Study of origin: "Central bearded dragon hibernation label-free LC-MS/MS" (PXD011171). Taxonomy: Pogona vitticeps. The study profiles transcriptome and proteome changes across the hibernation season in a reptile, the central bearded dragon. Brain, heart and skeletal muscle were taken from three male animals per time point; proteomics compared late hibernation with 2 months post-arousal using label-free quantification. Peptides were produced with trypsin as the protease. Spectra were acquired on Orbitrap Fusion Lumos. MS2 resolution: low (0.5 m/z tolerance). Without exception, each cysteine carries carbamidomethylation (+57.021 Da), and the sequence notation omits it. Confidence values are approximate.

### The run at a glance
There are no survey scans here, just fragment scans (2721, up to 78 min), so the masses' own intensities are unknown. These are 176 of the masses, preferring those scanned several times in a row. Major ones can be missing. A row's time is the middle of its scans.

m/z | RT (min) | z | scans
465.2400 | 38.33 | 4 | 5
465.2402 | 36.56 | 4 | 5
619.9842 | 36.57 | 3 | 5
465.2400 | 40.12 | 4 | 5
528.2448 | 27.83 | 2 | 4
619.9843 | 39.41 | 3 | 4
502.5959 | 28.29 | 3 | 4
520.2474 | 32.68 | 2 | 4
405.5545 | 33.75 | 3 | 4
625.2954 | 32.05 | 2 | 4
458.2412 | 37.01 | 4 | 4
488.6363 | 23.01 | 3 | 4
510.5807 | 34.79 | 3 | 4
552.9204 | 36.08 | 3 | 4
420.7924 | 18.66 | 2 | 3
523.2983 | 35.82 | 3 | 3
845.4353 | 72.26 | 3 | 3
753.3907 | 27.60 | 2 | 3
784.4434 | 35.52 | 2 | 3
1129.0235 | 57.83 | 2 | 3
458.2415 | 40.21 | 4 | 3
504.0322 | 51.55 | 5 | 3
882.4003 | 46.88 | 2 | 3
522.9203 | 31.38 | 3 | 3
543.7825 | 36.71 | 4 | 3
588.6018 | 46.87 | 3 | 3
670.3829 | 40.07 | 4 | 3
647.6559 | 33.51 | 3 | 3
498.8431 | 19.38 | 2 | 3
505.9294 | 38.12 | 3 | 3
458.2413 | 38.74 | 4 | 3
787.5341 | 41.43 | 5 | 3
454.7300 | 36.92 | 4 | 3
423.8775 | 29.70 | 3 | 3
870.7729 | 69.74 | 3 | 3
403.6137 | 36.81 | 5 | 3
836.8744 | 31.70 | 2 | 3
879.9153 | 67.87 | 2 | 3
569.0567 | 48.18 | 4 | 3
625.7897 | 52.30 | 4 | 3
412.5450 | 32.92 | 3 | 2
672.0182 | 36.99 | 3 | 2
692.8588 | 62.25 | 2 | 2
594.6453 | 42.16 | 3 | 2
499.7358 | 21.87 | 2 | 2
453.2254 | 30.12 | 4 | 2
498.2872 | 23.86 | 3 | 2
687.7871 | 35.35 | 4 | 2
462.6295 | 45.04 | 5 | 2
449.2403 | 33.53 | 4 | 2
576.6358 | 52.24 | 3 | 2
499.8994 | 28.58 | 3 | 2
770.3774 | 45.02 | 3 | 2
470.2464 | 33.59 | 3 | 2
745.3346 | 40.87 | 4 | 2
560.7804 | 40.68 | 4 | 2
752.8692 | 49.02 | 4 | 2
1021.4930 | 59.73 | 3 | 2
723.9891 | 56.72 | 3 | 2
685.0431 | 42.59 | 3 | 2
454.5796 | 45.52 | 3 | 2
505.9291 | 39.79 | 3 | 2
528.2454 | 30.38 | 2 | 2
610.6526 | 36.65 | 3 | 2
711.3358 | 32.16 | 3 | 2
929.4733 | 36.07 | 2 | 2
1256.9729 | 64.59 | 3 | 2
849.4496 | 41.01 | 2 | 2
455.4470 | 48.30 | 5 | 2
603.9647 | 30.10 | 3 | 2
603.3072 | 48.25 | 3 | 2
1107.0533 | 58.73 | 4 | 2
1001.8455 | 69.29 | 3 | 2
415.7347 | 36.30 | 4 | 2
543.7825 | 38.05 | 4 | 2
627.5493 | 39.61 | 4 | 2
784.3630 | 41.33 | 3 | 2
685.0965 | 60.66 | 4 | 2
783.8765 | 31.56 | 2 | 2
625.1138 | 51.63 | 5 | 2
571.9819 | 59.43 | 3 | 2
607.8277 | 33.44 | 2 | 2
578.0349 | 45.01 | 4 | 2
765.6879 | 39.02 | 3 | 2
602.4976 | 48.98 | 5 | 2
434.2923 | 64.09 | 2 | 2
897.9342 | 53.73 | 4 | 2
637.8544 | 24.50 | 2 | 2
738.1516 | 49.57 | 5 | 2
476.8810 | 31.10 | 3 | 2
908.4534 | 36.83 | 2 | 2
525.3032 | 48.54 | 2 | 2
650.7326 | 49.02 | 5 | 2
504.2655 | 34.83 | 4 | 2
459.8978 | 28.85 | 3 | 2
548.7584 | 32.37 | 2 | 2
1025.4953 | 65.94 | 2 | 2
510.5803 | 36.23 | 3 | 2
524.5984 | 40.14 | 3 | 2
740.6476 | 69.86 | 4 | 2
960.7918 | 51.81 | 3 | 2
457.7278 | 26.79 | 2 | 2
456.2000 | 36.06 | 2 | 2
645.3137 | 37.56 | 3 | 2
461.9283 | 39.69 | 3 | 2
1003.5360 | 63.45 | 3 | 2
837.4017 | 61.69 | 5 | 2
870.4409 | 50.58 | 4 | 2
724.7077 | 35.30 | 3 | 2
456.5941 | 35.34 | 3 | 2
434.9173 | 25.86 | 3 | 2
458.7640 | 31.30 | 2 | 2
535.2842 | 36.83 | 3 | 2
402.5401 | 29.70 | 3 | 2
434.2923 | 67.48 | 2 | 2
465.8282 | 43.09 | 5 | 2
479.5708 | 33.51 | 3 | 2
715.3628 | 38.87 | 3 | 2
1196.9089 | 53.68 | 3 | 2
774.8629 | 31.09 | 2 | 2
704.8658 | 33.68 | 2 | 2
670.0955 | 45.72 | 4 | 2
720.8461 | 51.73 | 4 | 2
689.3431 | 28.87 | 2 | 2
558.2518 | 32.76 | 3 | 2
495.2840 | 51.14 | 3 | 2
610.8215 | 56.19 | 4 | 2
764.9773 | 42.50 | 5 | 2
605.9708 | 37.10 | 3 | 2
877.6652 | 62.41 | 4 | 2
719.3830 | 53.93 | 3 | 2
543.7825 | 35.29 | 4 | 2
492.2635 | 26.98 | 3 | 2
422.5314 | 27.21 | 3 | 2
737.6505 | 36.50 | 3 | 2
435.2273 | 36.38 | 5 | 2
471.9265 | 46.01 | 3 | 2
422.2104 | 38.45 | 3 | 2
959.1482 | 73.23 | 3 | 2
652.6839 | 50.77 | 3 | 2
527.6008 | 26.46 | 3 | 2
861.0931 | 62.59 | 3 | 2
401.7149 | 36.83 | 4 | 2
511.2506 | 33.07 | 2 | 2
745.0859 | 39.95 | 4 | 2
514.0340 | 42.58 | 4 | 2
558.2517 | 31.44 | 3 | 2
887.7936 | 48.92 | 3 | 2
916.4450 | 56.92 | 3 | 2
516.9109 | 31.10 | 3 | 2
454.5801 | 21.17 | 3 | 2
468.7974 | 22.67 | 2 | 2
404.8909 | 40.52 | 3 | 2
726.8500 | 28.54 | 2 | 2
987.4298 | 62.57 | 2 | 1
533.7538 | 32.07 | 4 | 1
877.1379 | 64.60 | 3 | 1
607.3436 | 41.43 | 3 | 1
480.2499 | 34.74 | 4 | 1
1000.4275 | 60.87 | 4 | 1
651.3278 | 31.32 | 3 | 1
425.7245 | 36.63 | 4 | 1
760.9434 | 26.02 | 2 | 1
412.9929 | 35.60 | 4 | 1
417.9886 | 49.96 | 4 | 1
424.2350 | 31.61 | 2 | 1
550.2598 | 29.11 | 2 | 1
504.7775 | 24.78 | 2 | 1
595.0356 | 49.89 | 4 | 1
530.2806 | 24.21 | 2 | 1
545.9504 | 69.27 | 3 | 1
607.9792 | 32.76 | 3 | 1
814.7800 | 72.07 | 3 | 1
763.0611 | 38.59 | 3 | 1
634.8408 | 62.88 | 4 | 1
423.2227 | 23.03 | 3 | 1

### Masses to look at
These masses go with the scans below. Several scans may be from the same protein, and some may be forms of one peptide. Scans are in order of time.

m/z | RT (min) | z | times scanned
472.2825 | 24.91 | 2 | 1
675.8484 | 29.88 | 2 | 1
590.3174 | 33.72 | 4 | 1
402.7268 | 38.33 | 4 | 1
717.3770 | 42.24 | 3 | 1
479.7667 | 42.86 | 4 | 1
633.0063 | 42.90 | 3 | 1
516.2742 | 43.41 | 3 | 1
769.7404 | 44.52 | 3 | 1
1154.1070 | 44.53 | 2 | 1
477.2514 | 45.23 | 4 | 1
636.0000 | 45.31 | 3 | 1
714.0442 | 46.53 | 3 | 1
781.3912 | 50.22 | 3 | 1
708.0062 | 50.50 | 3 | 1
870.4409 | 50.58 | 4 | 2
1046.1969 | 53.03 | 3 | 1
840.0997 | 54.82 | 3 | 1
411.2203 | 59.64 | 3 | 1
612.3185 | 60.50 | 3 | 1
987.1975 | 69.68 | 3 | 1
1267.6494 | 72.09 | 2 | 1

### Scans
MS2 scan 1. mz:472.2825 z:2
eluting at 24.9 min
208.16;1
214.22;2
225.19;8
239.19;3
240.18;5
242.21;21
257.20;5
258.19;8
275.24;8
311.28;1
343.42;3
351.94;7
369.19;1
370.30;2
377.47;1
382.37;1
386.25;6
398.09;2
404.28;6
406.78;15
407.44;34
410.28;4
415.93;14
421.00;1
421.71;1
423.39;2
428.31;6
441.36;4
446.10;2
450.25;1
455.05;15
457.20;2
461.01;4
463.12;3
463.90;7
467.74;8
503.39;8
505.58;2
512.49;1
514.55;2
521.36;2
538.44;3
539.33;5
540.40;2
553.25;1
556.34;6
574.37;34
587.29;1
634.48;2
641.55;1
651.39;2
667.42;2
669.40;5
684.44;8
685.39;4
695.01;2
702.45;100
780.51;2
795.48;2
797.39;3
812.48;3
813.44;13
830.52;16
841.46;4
Assignment: IQKAVEQK 0.99
Labelled peaks: 702.45 y6 | 574.37 y5 | 242.21 b2 | 830.52 y7 | 406.78 y7-H2O 2+ | 415.93 y7 2+ | 813.44 y7-NH3 | 258.19 y2-NH3 | 503.39 y4 | 684.44 y6-H2O | 225.19 b2-NH3 | 275.24 y2 | 556.34 y5-H2O | 404.28 y3 | 386.25 y3-H2O | 669.40 b6 | 257.20 y2-H2O | 441.36 b4 | 797.39 b7 | 812.48 y7-H2O | 651.39 b6-H2O | 370.30 b3

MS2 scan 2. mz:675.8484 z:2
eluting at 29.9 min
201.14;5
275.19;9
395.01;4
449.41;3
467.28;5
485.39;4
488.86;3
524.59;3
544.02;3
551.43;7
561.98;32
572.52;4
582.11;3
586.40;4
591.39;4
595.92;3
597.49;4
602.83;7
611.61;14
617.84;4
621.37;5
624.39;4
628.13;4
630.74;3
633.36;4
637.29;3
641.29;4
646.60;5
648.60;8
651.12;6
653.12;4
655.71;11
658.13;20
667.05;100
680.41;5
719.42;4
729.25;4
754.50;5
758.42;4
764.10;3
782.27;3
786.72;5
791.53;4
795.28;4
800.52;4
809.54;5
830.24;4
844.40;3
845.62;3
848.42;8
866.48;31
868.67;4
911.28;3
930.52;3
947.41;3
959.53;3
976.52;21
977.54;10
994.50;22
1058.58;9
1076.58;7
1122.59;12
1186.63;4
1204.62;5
Assignment: EVKQGEEFEKK 0.99
Labelled peaks: 667.05 precursor-H2O 2+ | 561.98 y9 2+ | 866.48 y7 | 994.50 y8 | 976.52 y8-H2O | 611.61 y10 2+ | 1122.59 y9 | 275.19 y2 | 1058.58 b9-H2O | 848.42 y7-H2O | 551.43 y4 | 1076.58 b9 | 201.14 a2 | 467.28 b4-H2O | 680.41 y5 | 809.54 y6 | 485.39 b4 | 1186.63 b10-H2O | 800.52 b7 | 791.53 y6-H2O | 947.41 b8 | 930.52 b8-NH3

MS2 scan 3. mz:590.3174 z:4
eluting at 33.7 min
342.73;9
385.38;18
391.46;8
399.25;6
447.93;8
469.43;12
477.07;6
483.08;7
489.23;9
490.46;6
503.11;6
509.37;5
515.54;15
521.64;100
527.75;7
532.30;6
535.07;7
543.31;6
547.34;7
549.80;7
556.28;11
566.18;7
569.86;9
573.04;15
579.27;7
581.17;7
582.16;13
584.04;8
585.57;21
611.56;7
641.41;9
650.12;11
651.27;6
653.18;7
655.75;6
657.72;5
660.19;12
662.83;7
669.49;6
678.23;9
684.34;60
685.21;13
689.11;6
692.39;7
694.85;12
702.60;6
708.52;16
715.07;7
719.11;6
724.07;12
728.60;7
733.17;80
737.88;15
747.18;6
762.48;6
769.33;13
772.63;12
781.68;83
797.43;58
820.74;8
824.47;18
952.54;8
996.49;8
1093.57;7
Assignment: FEAHAQIPPSEAKKPEEPPKK 0.99
Labelled peaks: 521.64 y14 3+ | 781.68 y14 2+ | 733.17 y13 2+ | 684.34 b6 | 797.43 b7 | 824.47 y7 | 685.21 b6 iso1 | 772.63 y14-H2O 2+ | 469.43 y4 | 694.85 b13-H2O 2+ or y19 3+ | 724.07 y13-H2O 2+ | 556.28 b5 | 489.23 y13 3+ | 342.73 b6 2+ | 952.54 y8 | 399.25 b7 2+

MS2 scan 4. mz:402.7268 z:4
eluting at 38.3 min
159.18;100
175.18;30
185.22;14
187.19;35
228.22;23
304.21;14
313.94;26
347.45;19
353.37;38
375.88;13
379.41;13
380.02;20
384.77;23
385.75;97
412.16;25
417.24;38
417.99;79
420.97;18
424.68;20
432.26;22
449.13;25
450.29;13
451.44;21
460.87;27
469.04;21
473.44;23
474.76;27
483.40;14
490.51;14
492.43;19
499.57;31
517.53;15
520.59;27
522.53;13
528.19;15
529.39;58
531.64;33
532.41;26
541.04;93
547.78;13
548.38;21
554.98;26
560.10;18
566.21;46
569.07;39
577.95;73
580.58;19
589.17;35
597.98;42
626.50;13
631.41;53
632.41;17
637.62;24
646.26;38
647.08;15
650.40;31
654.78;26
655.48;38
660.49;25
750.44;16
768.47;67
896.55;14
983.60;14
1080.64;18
Assignment: SVLNNPSKHTIIER 0.99
Labelled peaks: 159.18 a2 | 541.04 y9 2+ | 768.47 y6 | 631.41 y5 | 597.98 y10 2+ | 417.24 y3 | 187.19 b2 | 175.18 y1 | 654.78 y11 2+ | 449.13 y7 2+ | 384.77 y6 2+ | 492.43 y8 2+ | 420.97 b8 2+ | 1080.64 y9 | 632.41 y5 iso1 | 750.44 y6-H2O | 528.19 b5 | 304.21 y2 | 983.60 y8 | 896.55 y7

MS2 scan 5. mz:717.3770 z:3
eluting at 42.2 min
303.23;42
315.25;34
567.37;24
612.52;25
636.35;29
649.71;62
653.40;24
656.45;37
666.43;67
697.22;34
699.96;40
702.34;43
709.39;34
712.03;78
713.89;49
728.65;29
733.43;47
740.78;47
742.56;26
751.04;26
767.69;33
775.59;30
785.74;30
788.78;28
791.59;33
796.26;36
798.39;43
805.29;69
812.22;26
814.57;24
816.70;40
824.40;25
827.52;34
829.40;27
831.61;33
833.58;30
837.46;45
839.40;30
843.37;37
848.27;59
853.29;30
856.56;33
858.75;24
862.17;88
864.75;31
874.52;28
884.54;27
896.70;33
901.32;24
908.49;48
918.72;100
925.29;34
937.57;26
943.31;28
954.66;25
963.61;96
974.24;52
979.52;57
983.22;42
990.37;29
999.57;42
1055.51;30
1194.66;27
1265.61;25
Assignment: SVQLIESKASKAAQYQDQR 0.99
Labelled peaks: 918.72 y16 2+ | 862.17 y15 2+ | 805.29 y14 2+ | 979.52 y8 | 908.49 y7 | 740.78 y13 2+ | 837.46 y6 | 303.23 y2 | 697.22 y12 2+ | 315.25 b3 | 709.39 y5 | 1194.66 y10 | 1265.61 y11 | 653.40 b6-NH3

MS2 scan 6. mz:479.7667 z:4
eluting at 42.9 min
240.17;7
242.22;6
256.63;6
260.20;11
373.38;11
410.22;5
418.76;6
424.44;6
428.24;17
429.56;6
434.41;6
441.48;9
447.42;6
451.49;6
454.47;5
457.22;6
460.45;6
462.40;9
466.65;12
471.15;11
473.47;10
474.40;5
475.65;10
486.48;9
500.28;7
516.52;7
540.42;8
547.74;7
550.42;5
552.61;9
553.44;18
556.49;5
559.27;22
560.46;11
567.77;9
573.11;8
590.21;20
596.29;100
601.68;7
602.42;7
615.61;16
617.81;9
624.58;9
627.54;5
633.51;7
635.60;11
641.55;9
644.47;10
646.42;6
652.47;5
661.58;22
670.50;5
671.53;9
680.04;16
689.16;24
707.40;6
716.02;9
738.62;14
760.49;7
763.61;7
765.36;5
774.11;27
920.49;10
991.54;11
Assignment: IQKAVEQKACNCLLLK 0.99
Labelled peaks: 774.11 y13 2+ | 689.16 y11 2+ | 559.27 y14 3+ | 680.04 y11-H2O 2+ | 738.62 y12 2+ | 991.54 y8 | 260.20 y2 | 373.38 y3 | 475.65 precursor-H2O 4+ | 920.49 y7 | 486.48 y4 | 716.02 b12 2+ | 624.58 y10 2+ | 540.42 b5 | 760.49 y6 | 646.42 y5 | 652.47 b6-NH3

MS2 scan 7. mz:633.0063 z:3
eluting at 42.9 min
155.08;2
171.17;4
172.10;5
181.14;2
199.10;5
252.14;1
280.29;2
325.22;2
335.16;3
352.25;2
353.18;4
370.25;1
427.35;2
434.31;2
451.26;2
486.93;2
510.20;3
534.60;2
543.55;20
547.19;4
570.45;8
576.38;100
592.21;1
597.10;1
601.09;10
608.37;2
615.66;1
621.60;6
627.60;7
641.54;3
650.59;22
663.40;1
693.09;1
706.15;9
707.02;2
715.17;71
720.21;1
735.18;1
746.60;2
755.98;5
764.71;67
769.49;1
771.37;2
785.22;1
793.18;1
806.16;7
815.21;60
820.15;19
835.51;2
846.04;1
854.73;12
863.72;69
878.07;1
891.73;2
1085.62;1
Assignment: GNPTVEVDLHTAKGRFR 0.99
Labelled peaks: 576.38 y15 3+ | 715.17 y12 2+ | 863.72 y15 2+ | 764.71 y13 2+ | 815.21 y14 2+ | 650.59 y11 2+ | 543.55 y9 2+ | 854.73 y15-H2O 2+ | 601.09 y10 2+ | 706.15 y12-H2O 2+ | 806.16 y14-H2O 2+ | 172.10 b2 | 353.18 b4-NH3 | 641.54 y11-H2O 2+ | 510.20 y13 3+ | 155.08 b2-NH3 | 352.25 b4-H2O | 486.93 y8 2+

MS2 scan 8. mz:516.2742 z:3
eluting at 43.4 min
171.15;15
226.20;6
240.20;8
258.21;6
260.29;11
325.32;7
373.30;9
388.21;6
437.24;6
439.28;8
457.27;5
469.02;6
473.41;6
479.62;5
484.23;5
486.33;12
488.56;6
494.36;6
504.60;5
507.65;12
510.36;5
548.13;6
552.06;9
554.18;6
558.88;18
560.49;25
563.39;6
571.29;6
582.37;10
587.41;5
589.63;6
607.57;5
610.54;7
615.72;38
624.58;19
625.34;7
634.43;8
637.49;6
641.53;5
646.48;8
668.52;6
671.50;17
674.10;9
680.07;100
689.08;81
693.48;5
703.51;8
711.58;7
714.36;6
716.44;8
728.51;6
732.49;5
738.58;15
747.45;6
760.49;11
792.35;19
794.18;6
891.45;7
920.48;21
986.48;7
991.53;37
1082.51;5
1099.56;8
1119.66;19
Against scan 6, this peptide measures about 369.24 Da lighter. Shared peaks include that scan's y4, y5, y6, y7, y8, y10 2+, y11 2+ and y12 2+. Shifted by that mass: that scan's b5 to 171.15 (b2 here).
Assignment: AVEQKACNCLLLK 0.99
Labelled peaks: 680.07 y11-H2O 2+ | 689.08 y11 2+ | 991.53 y8 | 560.49 y9 2+ | 920.48 y7 | 1119.66 y9 | 624.58 y10 2+ | 171.15 b2 | 738.58 y12 2+ | 486.33 y4 | 260.29 y2 | 760.49 y6 | 373.30 y3 | 552.06 y9-NH3 2+ | 646.48 y5

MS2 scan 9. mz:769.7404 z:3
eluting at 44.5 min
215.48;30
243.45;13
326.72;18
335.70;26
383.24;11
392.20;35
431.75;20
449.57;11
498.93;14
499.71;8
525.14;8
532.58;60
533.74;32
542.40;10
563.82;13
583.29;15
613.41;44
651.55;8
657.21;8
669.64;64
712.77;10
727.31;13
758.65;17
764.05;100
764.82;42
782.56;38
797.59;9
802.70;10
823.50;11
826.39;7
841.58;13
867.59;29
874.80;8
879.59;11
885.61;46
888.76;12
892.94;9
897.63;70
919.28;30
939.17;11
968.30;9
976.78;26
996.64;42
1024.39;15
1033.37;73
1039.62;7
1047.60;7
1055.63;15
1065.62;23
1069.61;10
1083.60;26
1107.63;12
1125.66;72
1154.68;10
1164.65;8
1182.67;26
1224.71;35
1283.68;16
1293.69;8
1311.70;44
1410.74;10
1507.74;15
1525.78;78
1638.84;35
Assignment: EILDSRGNPTVEVDLHTAKGR 0.99
Labelled peaks: 1525.78 b14 | 1033.37 y19 2+ | 1125.66 y10 | 897.63 y8 | 885.61 b8 | 1311.70 b12 | 996.64 y9 | 782.56 y7 | 1224.71 y11 | 1638.84 b15 | 919.28 y17 2+ | 867.59 b8-H2O | 976.78 y18 2+ | 1083.60 b10 | 1182.67 b11 | 1065.62 b10-H2O | 498.93 y9 2+ | 888.76 b16 2+ | 1107.63 y10-H2O | 939.17 b17 2+ | 449.57 y8 2+ | 879.59 b16-H2O 2+ or y8-H2O | 1410.74 b13 | 542.40 b10 2+ | 797.59 y15 2+ | 1293.69 b12-H2O | 1164.65 b11-H2O

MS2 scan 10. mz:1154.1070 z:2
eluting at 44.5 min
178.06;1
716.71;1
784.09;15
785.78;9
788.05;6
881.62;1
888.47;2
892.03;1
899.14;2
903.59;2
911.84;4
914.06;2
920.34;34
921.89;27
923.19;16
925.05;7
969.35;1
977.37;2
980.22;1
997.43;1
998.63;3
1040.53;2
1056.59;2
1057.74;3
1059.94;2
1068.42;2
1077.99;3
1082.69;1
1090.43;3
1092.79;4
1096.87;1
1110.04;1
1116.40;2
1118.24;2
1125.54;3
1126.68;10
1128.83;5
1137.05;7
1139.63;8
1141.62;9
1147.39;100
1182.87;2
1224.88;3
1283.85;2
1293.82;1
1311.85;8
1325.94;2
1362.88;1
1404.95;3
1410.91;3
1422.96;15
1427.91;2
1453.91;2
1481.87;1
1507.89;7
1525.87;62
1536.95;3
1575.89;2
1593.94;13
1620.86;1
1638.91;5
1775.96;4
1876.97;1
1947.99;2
Same neutral mass as scan 9, at another charge and at about the same time. Shared peaks include scan 9's b11, b12, b13, b14, b15 and y11.
Assignment: EILDSRGNPTVEVDLHTAKGR 0.99
Labelled peaks: 1525.87 b14 | 1422.96 y13 | 1593.94 y15 | 1311.85 b12 | 1507.89 b14-H2O | 1638.91 b15 | 1775.96 b16 | 1536.95 y14 | 1404.95 y13-H2O | 1410.91 b13 | 1224.88 y11 | 1182.87 b11 | 1575.89 y15-H2O

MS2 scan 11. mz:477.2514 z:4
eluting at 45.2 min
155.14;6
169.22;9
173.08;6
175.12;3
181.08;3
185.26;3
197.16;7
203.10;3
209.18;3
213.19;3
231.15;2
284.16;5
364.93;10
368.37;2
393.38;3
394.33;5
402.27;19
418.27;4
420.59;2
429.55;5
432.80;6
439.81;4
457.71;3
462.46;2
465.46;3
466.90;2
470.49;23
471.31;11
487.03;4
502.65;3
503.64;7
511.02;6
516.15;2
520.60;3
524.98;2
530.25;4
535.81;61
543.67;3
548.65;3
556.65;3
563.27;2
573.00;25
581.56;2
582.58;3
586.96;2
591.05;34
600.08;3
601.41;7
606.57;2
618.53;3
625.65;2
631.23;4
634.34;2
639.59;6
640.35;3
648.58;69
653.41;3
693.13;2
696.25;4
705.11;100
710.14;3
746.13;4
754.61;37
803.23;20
Assignment: ATEPVIDCYEKRGIVR 0.99
Labelled peaks: 705.11 y11 2+ | 648.58 y10 2+ | 535.81 y13 3+ | 754.61 y12 2+ | 591.05 y9 2+ | 573.00 y14-H2O 3+ or y14-NH3 3+ | 470.49 y11 3+ | 803.23 y13 2+ | 364.93 y6 2+ | 173.08 b2 | 175.12 y1

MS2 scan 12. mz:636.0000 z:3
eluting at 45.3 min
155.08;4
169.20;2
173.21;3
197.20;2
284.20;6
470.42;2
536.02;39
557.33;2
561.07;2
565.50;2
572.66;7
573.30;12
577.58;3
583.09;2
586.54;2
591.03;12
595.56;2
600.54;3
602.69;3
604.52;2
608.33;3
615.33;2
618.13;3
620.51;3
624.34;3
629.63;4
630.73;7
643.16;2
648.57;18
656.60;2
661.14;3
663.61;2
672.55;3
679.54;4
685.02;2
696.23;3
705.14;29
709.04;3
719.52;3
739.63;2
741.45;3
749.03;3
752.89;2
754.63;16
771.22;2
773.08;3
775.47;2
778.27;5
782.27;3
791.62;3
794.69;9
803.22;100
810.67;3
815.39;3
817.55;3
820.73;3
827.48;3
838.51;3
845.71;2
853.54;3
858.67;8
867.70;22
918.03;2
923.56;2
The same neutral mass as scan 11, at another charge and at about the same time. The peaks in common include that scan's b2, y9 2+, y10 2+, y11 2+, y12 2+, y13 2+ and y13 3+.
Assignment: ATEPVIDCYEKRGIVR 0.99
Labelled peaks: 803.22 y13 2+ | 536.02 y13 3+ | 705.14 y11 2+ | 867.70 y14 2+ | 648.57 y10 2+ | 754.63 y12 2+ | 591.03 y9 2+ | 858.67 y14-H2O 2+ | 155.08 b2-H2O | 600.54 y5 | 173.21 b2 | 918.03 y15 2+

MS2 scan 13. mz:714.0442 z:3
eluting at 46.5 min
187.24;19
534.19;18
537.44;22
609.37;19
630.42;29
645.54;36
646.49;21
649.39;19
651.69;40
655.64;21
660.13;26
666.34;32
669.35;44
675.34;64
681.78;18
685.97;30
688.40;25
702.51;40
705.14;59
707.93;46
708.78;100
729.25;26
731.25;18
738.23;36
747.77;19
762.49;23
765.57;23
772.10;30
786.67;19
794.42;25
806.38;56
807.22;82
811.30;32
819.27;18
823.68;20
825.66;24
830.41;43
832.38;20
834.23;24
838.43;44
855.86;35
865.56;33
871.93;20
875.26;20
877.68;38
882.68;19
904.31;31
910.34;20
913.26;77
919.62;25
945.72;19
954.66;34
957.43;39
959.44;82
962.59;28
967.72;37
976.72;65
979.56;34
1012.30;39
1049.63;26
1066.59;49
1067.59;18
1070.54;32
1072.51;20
Assignment: DAENVHQYLLQRKASPTAV 0.99
Labelled peaks: 913.26 y16 2+ | 976.72 b17 2+ | 675.34 b18 3+ | 806.38 y14 2+ | 651.69 b17 3+ | 1012.30 b18 2+ | 957.43 b8 or y9 | 877.68 b15 2+ | 738.23 y13 2+ | 855.86 y15 2+ | 666.34 b6 | 1070.54 y10 or b9 | 794.42 b7 | 834.23 b14 2+ | 187.24 b2 | 609.37 y16 3+

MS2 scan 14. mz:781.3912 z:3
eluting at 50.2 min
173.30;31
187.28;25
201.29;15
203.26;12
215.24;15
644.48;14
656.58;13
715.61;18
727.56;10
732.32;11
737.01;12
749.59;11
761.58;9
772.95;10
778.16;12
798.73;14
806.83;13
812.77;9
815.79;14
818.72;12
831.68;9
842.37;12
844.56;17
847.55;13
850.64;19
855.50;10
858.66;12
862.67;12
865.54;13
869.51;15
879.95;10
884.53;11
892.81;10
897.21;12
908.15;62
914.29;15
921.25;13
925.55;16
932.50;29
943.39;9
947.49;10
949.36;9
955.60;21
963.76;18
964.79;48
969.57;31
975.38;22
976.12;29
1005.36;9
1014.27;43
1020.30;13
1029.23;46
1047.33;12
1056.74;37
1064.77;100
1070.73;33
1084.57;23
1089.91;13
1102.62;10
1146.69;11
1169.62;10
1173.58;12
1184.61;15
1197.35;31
Assignment: TLAEINANRADAEEEAATRIPS 0.99
Labelled peaks: 1064.77 y20 2+ | 908.15 y17 2+ | 964.79 y18 2+ | 1029.23 y19 2+ | 1014.27 b19 2+ | 1070.73 b20 2+ | 187.28 a2 | 1084.57 y10-H2O | 715.61 y7 | 844.56 y8 | 215.24 b2 | 815.79 y15 2+ | 644.48 y6 | 203.26 y2 | 1173.58 y11 | 1169.62 b11 | 1102.62 y10

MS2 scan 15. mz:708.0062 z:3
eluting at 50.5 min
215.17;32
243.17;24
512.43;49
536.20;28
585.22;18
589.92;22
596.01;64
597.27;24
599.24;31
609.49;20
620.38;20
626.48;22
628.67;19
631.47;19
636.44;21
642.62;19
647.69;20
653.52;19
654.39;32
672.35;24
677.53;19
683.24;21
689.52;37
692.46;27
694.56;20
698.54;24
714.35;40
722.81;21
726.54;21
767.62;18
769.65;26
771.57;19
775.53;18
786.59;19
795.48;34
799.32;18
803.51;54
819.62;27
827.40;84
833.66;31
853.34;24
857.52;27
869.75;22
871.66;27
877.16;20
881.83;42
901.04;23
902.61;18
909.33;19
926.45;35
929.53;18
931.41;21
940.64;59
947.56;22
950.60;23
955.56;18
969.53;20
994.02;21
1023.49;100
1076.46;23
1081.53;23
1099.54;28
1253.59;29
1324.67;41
Assignment: LETYYKATEPVIDCYEK 0.99
Labelled peaks: 1023.49 y8 | 827.40 y6 | 940.64 y15 2+ | 512.43 y8 2+ | 1324.67 y11 | 714.35 y5 | 926.45 y7 | 215.17 a2 | 599.24 y4 | 1253.59 y10 | 1099.54 b9 | 243.17 b2 | 1081.53 b9-H2O | 589.92 b10-H2O 2+ | 931.41 y15-H2O 2+

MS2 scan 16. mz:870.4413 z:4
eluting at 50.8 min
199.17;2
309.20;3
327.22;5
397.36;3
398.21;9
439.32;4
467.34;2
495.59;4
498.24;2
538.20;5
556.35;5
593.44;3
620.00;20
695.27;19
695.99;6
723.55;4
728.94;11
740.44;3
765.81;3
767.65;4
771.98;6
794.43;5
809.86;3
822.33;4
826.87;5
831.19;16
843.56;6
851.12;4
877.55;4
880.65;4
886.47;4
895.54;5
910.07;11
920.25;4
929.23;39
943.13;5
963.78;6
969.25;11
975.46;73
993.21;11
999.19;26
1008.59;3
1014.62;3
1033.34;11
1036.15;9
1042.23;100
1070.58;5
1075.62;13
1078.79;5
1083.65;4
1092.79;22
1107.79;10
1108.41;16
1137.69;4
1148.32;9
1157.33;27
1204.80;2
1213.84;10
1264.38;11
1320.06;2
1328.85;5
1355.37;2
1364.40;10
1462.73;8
Assignment: SAPTQAPVAETIETPEPVQSGMVYRPPGAREGR 0.99
Labelled peaks: 1042.23 y19 2+ | 975.46 y27 3+ | 929.23 y17 2+ | 1157.33 y21 2+ | 999.19 y28 3+ | 1092.79 y20 2+ | 620.00 y17 3+ | 695.27 y19 3+ or y12 2+ | 831.19 y15 2+ | 1075.62 y30 3+ | 1264.38 y23 2+ | 728.94 y20 3+ | 1033.34 y19-H2O 2+ or y19-NH3 2+ | 910.07 b18 2+ or y25 3+ | 1364.40 y25 2+ | 1213.84 y22 2+ | 1107.79 y31 3+ | 1328.85 y24 2+ | 538.20 b6-H2O | 556.35 b6 | 723.55 y13 2+ | 1008.59 b20-H2O 2+ | 498.24 y9 2+ | 467.34 b5-H2O

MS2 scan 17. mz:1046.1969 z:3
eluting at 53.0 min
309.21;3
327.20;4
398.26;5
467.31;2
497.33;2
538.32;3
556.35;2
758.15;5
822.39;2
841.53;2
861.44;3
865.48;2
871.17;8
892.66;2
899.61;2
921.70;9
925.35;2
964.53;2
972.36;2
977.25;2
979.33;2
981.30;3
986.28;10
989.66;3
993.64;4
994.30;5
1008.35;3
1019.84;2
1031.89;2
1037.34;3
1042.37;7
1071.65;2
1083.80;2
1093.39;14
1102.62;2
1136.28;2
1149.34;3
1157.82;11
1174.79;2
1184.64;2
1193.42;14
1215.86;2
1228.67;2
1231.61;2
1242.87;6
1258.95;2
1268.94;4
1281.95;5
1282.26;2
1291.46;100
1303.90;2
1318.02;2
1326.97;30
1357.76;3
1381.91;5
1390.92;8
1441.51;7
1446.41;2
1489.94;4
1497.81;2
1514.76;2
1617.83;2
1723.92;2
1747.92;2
Against scan 16, this peptide measures about 342.17 Da lighter. Shared peaks include that scan's b6. Moved by the same mass, divided by the ion's charge: scan 16's y17 2+ to 758.15 (y14 2+ here), y19 2+ to 871.17 (y16 2+ here), y20 2+ to 921.70 (y17 2+ here), y21 2+ to 986.28 (y18 2+ here), y23 2+ to 1093.39 (y20 2+ here).
Assignment: SAPTQAPVAETIETPEPVQSGMVYRPPGAR 0.99
Labelled peaks: 1291.46 y24 2+ | 1326.97 y25 2+ | 1093.39 y20 2+ | 1193.42 y22 2+ | 1157.82 y21 2+ | 986.28 y18 2+ | 921.70 y17 2+ | 1390.92 y26 2+ | 871.17 y16 2+ | 1441.51 y27 2+ | 1381.91 y26-H2O 2+ | 758.15 y14 2+ | 1489.94 y28 2+ | 993.64 y28 3+ | 538.32 b6-H2O | 1514.76 y14 | 1446.41 b28 2+ | 556.35 b6 | 1102.62 b22-H2O 2+ | 497.33 y5 | 1723.92 y16-NH3 | 1282.26 y24-H2O 2+

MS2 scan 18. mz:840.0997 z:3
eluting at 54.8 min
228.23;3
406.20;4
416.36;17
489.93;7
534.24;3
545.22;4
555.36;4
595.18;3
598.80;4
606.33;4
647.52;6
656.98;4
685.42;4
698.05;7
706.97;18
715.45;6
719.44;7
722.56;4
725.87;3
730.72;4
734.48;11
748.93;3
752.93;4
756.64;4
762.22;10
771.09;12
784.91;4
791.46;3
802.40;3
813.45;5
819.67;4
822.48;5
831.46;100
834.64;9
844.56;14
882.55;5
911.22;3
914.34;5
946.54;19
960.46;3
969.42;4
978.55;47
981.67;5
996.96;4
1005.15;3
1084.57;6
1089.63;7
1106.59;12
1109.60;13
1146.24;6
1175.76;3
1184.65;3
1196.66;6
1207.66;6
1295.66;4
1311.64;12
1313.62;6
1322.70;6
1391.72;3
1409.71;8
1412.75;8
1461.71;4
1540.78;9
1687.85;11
Assignment: KVPQGPPEIYSDTQFPSLQSTAK 0.99
Labelled peaks: 831.46 y8 | 978.55 y9 | 946.54 b9 | 706.97 b13 2+ | 416.36 y8 2+ | 844.56 b15 2+ | 1109.60 b10 | 1106.59 y10 | 1311.64 b12 | 771.09 b14 2+ | 734.48 y7 | 1687.85 b15 | 762.22 b14-H2O 2+ or b14-NH3 2+ | 1540.78 b14 | 1412.75 b13 | 1409.71 y13 | 489.93 y9 2+ | 1322.70 y12 | 1207.66 y11 | 1146.24 y21 2+ | 1196.66 b11 | 813.45 y8-H2O | 406.20 y4 | 598.80 b11 2+ | 555.36 b10 2+ | 1391.72 y13-H2O | 534.24 y5 | 228.23 b2 | 1005.15 y18 2+ | 960.46 y9-H2O

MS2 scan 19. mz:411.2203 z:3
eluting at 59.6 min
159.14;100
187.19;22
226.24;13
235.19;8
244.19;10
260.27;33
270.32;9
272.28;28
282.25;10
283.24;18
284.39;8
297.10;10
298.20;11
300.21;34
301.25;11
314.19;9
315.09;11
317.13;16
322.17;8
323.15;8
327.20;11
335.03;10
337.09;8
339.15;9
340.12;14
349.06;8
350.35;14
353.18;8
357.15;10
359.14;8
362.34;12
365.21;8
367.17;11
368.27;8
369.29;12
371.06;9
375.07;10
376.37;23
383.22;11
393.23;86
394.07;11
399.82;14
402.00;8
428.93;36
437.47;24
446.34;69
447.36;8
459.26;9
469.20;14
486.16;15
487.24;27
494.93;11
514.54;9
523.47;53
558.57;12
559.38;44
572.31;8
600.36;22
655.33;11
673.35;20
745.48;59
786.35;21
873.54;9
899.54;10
Assignment: LVCNGELSLAR 0.75
Labelled peaks: 446.34 y4 | 745.48 y7 | 559.38 y5 | 487.24 b4 | 437.47 b8 2+ | 786.35 b7 | 673.35 b6 | 655.33 b6-H2O | 459.26 a4 | 873.54 b8 | 447.36 y4 iso1 | 337.09 b6 2+ | 359.14 y3

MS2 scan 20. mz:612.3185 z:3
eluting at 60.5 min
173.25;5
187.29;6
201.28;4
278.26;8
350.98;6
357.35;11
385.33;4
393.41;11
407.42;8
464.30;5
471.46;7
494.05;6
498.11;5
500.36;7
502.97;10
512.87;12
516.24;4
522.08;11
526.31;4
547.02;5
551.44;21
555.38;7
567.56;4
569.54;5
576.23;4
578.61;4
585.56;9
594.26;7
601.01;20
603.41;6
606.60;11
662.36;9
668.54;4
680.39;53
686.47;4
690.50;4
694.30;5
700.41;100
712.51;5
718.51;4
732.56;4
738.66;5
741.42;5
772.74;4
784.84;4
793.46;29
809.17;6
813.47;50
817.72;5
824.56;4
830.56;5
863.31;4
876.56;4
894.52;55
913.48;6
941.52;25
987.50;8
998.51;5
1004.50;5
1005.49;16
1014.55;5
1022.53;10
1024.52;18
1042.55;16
Assignment: SIRPMDIQTIESSVMK 0.99
Labelled peaks: 700.41 b6 | 894.52 y8 | 680.39 y6 | 813.47 b7 | 793.46 y7 | 941.52 b8 | 551.44 y5 | 1024.52 b9-H2O | 1042.55 b9 | 512.87 b9-H2O 2+ | 606.60 precursor-H2O 3+ | 522.08 b9 2+ | 357.35 b3 | 1022.53 y9 | 502.97 y9-H2O 2+ | 662.36 y6-H2O | 407.42 b7 2+ | 278.26 y2 | 471.46 b8 2+ | 464.30 y4 | 173.25 a2 | 201.28 b2 | 876.56 y8-H2O | 686.47 b12 2+

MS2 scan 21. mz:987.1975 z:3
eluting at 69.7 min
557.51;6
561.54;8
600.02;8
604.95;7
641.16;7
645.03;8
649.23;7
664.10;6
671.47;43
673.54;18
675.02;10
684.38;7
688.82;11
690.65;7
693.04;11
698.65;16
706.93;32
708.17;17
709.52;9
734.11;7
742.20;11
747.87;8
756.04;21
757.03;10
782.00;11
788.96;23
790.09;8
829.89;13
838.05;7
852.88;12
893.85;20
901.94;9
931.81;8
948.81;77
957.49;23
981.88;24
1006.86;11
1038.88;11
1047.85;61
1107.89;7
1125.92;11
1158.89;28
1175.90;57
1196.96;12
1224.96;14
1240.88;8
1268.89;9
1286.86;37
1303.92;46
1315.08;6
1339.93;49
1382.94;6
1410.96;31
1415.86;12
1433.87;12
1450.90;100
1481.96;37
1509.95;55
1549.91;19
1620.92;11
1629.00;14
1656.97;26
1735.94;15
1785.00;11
Assignment: GIVRKINAEGSVDAVFQQVCTQLDALK 0.99
Labelled peaks: 1450.90 y12 | 948.81 y8 | 1047.85 y9 | 1175.90 y10 | 1509.95 b15 | 1339.93 b13 | 1303.92 y11 | 1286.86 y11-NH3 | 1410.96 b14 | 1158.89 y10-NH3 | 1656.97 b16 | 957.49 b18 2+ | 1549.91 y13 | 1735.94 y15 | 1224.96 b12 | 1433.87 y12-NH3 | 852.88 b8 | 1196.96 a12 | 1038.88 b10 | 1125.92 b11 | 1620.92 y14 | 1006.86 b19 2+ | 1785.00 b17 | 931.81 y8-NH3 | 1107.89 b11-H2O

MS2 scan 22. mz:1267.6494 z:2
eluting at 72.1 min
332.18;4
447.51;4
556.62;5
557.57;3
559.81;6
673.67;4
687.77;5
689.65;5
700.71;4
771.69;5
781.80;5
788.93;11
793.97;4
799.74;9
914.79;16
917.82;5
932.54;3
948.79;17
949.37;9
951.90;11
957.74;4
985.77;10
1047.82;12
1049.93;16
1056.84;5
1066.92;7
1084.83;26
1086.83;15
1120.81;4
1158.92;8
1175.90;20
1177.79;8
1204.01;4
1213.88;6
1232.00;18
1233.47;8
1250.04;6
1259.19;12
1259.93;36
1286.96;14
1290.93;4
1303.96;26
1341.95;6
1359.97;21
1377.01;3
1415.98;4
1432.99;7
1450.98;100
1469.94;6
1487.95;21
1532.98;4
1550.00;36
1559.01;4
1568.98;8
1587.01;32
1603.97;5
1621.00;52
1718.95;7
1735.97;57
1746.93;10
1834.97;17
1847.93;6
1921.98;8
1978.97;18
Compared with scan 21, this peptide measures about 425.29 Da lighter. Recurring here: scan 21's y8, y9, y10, y11, y12, y13, y14 and y15. Moved by the same mass: scan 21's b11 to 700.71 (b7 here), b12 to 799.74 (b8 here), b13 to 914.79 (b9 here), b14 to 985.77 (b10 here), b15 to 1084.83 (b11 here).
Assignment: KINAEGSVDAVFQQVCTQLDALK 0.99
Labelled peaks: 1450.98 y12 | 1735.97 y15 | 1621.00 y14 | 1550.00 y13 | 1587.01 b15 | 1084.83 b11 | 1303.96 y11 | 1359.97 b13 | 1487.95 b14 | 1175.90 y10 | 1978.97 y18 | 1232.00 b12 | 1834.97 y16 | 948.79 y8 | 914.79 b9 | 1286.96 y11-NH3 | 1047.82 y9 | 788.93 y7 | 985.77 b10 | 1746.93 b16 | 799.74 b8 | 1158.92 y10-NH3 | 1568.98 b15-H2O | 1066.92 b11-H2O | 1432.99 y12-H2O | 1469.94 b14-H2O | 1213.88 b12-H2O | 1341.95 b13-H2O | 559.81 y5 | 1056.84 a11 | 687.77 y6 | 781.80 b8-H2O | 556.62 b5 | 1603.97 y14-NH3 | 1559.01 a15 | 957.74 a10 | 700.71 b7 | 1532.98 y13-NH3

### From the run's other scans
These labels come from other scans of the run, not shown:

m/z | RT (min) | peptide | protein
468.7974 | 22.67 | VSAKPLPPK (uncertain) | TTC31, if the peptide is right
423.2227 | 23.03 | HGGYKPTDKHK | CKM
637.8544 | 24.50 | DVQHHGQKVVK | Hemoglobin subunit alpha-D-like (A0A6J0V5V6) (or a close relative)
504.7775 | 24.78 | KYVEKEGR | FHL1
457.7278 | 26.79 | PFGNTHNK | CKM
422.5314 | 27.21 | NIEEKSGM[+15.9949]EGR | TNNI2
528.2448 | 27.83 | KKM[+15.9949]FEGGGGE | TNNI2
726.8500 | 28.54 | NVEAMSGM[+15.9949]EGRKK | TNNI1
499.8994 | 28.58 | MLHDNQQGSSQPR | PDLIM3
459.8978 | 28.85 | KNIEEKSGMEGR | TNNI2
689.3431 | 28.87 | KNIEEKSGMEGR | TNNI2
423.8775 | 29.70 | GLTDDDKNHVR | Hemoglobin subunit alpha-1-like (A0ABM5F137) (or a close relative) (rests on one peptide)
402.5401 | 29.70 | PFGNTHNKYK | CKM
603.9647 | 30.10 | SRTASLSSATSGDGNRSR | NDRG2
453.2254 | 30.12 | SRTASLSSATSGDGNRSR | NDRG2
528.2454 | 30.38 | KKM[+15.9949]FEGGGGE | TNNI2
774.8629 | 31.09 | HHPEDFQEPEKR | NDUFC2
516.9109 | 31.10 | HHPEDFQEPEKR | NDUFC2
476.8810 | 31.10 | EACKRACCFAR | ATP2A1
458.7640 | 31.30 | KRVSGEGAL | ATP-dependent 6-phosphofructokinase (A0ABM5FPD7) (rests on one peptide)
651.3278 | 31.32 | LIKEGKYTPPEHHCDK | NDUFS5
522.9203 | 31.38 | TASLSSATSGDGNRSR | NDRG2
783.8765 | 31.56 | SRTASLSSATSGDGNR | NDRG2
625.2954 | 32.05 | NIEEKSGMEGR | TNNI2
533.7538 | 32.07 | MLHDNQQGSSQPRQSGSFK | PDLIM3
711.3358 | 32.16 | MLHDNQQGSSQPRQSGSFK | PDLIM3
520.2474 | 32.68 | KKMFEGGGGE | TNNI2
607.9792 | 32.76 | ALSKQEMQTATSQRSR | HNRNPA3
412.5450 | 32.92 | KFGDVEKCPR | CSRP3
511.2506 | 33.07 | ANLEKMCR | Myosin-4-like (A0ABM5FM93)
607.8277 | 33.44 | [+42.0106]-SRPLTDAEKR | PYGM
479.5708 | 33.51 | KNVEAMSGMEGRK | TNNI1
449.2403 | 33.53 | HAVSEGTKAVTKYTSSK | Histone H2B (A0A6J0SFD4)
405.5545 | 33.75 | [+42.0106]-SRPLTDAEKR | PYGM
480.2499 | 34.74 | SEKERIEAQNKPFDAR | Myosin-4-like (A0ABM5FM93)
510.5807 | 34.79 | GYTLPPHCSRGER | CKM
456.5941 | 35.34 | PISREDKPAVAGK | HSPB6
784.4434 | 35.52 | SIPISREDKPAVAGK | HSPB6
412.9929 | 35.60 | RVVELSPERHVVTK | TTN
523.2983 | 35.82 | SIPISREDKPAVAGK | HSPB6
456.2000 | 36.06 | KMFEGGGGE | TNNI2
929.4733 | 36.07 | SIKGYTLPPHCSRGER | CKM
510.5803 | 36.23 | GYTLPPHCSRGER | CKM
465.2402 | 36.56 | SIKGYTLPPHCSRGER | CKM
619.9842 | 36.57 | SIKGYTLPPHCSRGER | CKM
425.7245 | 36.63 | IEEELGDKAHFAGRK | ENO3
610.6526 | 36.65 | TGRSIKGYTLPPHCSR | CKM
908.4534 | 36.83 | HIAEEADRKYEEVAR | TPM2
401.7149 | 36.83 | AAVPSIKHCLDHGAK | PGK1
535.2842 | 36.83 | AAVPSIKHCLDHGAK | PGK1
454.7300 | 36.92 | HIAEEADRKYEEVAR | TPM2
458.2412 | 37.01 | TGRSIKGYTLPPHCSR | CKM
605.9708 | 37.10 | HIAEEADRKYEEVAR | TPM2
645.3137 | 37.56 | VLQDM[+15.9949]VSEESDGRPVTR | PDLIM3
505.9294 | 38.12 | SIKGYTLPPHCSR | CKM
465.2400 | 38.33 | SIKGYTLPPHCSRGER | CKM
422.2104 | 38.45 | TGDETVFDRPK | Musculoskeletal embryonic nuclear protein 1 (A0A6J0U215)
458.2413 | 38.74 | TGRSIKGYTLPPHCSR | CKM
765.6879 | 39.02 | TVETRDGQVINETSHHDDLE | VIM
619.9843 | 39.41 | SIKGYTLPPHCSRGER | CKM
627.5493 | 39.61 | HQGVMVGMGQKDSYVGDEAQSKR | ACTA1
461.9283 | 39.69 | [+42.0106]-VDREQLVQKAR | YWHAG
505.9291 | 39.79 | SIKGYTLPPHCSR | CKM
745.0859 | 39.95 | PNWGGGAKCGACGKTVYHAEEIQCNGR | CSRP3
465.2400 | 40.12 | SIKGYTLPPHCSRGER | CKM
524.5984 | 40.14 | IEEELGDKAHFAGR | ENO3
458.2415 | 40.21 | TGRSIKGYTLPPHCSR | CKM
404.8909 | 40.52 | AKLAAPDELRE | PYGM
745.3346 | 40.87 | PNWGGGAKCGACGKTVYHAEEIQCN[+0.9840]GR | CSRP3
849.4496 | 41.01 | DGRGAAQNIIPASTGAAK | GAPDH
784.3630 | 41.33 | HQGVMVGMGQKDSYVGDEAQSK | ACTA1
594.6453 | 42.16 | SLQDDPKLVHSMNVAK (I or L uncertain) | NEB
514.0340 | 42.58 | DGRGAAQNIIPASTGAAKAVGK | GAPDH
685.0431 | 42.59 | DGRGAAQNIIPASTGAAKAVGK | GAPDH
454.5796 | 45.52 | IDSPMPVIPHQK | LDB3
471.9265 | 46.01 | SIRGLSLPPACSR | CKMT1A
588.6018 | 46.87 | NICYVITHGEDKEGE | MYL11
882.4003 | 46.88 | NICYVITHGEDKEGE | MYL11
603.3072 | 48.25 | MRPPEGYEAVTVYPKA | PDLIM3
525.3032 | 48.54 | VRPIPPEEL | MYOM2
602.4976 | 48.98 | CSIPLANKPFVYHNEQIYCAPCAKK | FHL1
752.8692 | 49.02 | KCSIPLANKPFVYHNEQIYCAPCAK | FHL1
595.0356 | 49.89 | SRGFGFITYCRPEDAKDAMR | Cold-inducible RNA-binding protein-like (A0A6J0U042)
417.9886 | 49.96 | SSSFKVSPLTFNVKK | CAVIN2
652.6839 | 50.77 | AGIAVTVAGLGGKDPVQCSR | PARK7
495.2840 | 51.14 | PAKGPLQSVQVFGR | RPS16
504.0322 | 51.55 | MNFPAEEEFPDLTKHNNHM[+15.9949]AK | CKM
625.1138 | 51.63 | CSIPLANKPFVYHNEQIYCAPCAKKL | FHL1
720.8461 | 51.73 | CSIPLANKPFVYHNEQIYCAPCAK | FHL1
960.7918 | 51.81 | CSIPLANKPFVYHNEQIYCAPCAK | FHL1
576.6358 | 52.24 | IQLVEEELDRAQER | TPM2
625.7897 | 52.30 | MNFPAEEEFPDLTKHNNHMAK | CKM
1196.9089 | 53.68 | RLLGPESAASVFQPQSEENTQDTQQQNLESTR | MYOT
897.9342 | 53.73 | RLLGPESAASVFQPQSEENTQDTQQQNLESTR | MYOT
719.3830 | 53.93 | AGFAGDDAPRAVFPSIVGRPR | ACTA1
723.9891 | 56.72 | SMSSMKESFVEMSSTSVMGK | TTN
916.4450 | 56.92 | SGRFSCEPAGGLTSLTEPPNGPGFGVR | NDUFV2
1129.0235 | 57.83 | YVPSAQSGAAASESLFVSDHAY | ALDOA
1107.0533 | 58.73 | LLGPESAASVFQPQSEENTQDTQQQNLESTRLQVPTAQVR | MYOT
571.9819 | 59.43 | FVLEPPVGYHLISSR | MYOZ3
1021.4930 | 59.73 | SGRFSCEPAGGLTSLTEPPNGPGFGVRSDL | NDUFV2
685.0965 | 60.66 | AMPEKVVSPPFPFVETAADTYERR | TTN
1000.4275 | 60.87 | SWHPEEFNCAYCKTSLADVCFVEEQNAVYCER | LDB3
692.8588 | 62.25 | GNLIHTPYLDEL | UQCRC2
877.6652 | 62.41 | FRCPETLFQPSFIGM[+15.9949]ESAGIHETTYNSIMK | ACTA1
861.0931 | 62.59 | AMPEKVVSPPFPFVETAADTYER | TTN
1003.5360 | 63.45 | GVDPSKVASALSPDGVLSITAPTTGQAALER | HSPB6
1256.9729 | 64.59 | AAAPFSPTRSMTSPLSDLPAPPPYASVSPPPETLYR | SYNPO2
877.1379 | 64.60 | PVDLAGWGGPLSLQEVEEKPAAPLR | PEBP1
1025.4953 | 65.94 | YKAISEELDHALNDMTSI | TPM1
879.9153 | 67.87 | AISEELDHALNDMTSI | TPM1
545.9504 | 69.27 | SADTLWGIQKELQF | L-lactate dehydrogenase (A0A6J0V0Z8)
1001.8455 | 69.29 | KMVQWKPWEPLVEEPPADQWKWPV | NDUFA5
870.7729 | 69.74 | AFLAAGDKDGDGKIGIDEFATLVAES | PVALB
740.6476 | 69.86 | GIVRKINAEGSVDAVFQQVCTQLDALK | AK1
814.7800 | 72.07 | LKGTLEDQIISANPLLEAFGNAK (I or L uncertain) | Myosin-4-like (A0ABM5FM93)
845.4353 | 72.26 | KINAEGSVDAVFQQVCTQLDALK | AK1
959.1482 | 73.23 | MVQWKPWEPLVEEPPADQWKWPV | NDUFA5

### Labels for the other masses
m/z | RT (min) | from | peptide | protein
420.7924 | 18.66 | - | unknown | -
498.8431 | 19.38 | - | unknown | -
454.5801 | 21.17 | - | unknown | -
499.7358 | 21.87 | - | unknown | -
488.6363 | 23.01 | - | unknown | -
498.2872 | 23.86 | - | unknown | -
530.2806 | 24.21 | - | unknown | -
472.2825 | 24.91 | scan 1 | IQKAVEQK | ENO3
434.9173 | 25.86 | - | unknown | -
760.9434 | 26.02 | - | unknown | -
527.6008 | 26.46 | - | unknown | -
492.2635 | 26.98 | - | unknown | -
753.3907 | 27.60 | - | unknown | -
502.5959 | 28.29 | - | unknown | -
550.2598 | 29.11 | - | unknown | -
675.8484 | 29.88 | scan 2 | EVKQGEEFEKK | AK1
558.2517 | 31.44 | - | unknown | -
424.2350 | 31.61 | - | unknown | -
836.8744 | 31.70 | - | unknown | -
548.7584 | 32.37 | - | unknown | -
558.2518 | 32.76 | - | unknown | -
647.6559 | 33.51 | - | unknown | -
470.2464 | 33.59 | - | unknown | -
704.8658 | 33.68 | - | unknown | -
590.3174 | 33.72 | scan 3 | FEAHAQIPPSEAKKPEEPPKK | HSPB1
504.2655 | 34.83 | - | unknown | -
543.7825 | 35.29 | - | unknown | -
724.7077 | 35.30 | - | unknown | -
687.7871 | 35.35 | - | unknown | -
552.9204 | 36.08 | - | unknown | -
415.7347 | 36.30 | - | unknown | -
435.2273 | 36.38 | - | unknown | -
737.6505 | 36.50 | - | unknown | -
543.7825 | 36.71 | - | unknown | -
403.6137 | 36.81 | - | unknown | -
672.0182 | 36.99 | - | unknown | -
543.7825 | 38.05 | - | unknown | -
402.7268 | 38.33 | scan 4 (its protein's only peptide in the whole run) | SVLNNPSKHTIIER | CACNB1 (rests on one peptide)
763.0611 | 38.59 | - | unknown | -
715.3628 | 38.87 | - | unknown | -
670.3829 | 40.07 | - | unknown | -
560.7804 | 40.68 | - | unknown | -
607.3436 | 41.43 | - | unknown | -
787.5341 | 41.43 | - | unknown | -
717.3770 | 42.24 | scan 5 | SVQLIESKASKAAQYQDQR | Complement C3 (A0ABM5FQH8)
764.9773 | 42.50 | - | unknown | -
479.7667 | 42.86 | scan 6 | IQKAVEQKACNCLLLK | ENO3
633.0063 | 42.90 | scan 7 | GNPTVEVDLHTAKGRFR | ENO3
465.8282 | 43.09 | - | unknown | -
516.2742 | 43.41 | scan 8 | AVEQKACNCLLLK | ENO3
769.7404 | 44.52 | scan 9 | EILDSRGNPTVEVDLHTAKGR | ENO3
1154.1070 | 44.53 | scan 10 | EILDSRGNPTVEVDLHTAKGR | ENO3
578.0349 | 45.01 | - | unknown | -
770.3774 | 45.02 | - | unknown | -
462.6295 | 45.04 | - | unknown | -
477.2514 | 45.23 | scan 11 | ATEPVIDCYEKRGIVR | AK1
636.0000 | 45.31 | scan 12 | ATEPVIDCYEKRGIVR | AK1
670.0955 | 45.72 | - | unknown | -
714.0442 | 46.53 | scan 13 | DAENVHQYLLQRKASPTAV | NPEPPS
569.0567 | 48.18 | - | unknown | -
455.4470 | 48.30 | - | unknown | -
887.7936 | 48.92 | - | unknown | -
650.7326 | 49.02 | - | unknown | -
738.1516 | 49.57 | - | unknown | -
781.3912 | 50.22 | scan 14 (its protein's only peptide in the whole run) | TLAEINANRADAEEEAATRIPS | DYNC1I2 (rests on one peptide)
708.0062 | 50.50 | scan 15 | LETYYKATEPVIDCYEK | AK1
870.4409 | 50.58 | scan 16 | SAPTQAPVAETIETPEPVQSGMVYRPPGAREGR | CDV3
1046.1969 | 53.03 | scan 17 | SAPTQAPVAETIETPEPVQSGMVYRPPGAR | CDV3
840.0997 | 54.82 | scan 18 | KVPQGPPEIYSDTQFPSLQSTAK | CDV3
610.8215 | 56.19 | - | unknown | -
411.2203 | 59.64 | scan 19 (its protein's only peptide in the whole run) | LVCNGELSLAR (uncertain) | RAPGEF1, if the peptide is right (rests on one peptide)
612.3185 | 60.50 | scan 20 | SIRPMDIQTIESSVMK | PDHB
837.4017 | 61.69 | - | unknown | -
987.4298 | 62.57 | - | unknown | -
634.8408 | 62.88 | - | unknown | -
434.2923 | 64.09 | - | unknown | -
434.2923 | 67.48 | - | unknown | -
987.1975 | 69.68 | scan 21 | GIVRKINAEGSVDAVFQQVCTQLDALK | AK1
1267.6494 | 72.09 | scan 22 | KINAEGSVDAVFQQVCTQLDALK | AK1

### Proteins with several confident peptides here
- Scans 1, 6, 7, 8, 9 and 10: 5 peptides of Beta-enolase (ENO3, A0ABM5EJR9). These scans cover residues 10-32 and 328-343 of its 434 residues.
- Scans 2, 11, 12, 15, 21 and 22: 5 peptides of Adenylate kinase isoenzyme 1 (AK1, A0A6J0TPN0). These scans cover residues 99-109 and 151-195 of its 195 residues.
- Scans 16, 17 and 18: 3 peptides of Protein CDV3 homolog isoform X1 (CDV3, A0A6J0UI03). These scans cover residues 140-172 and 175-197 of its 244 residues.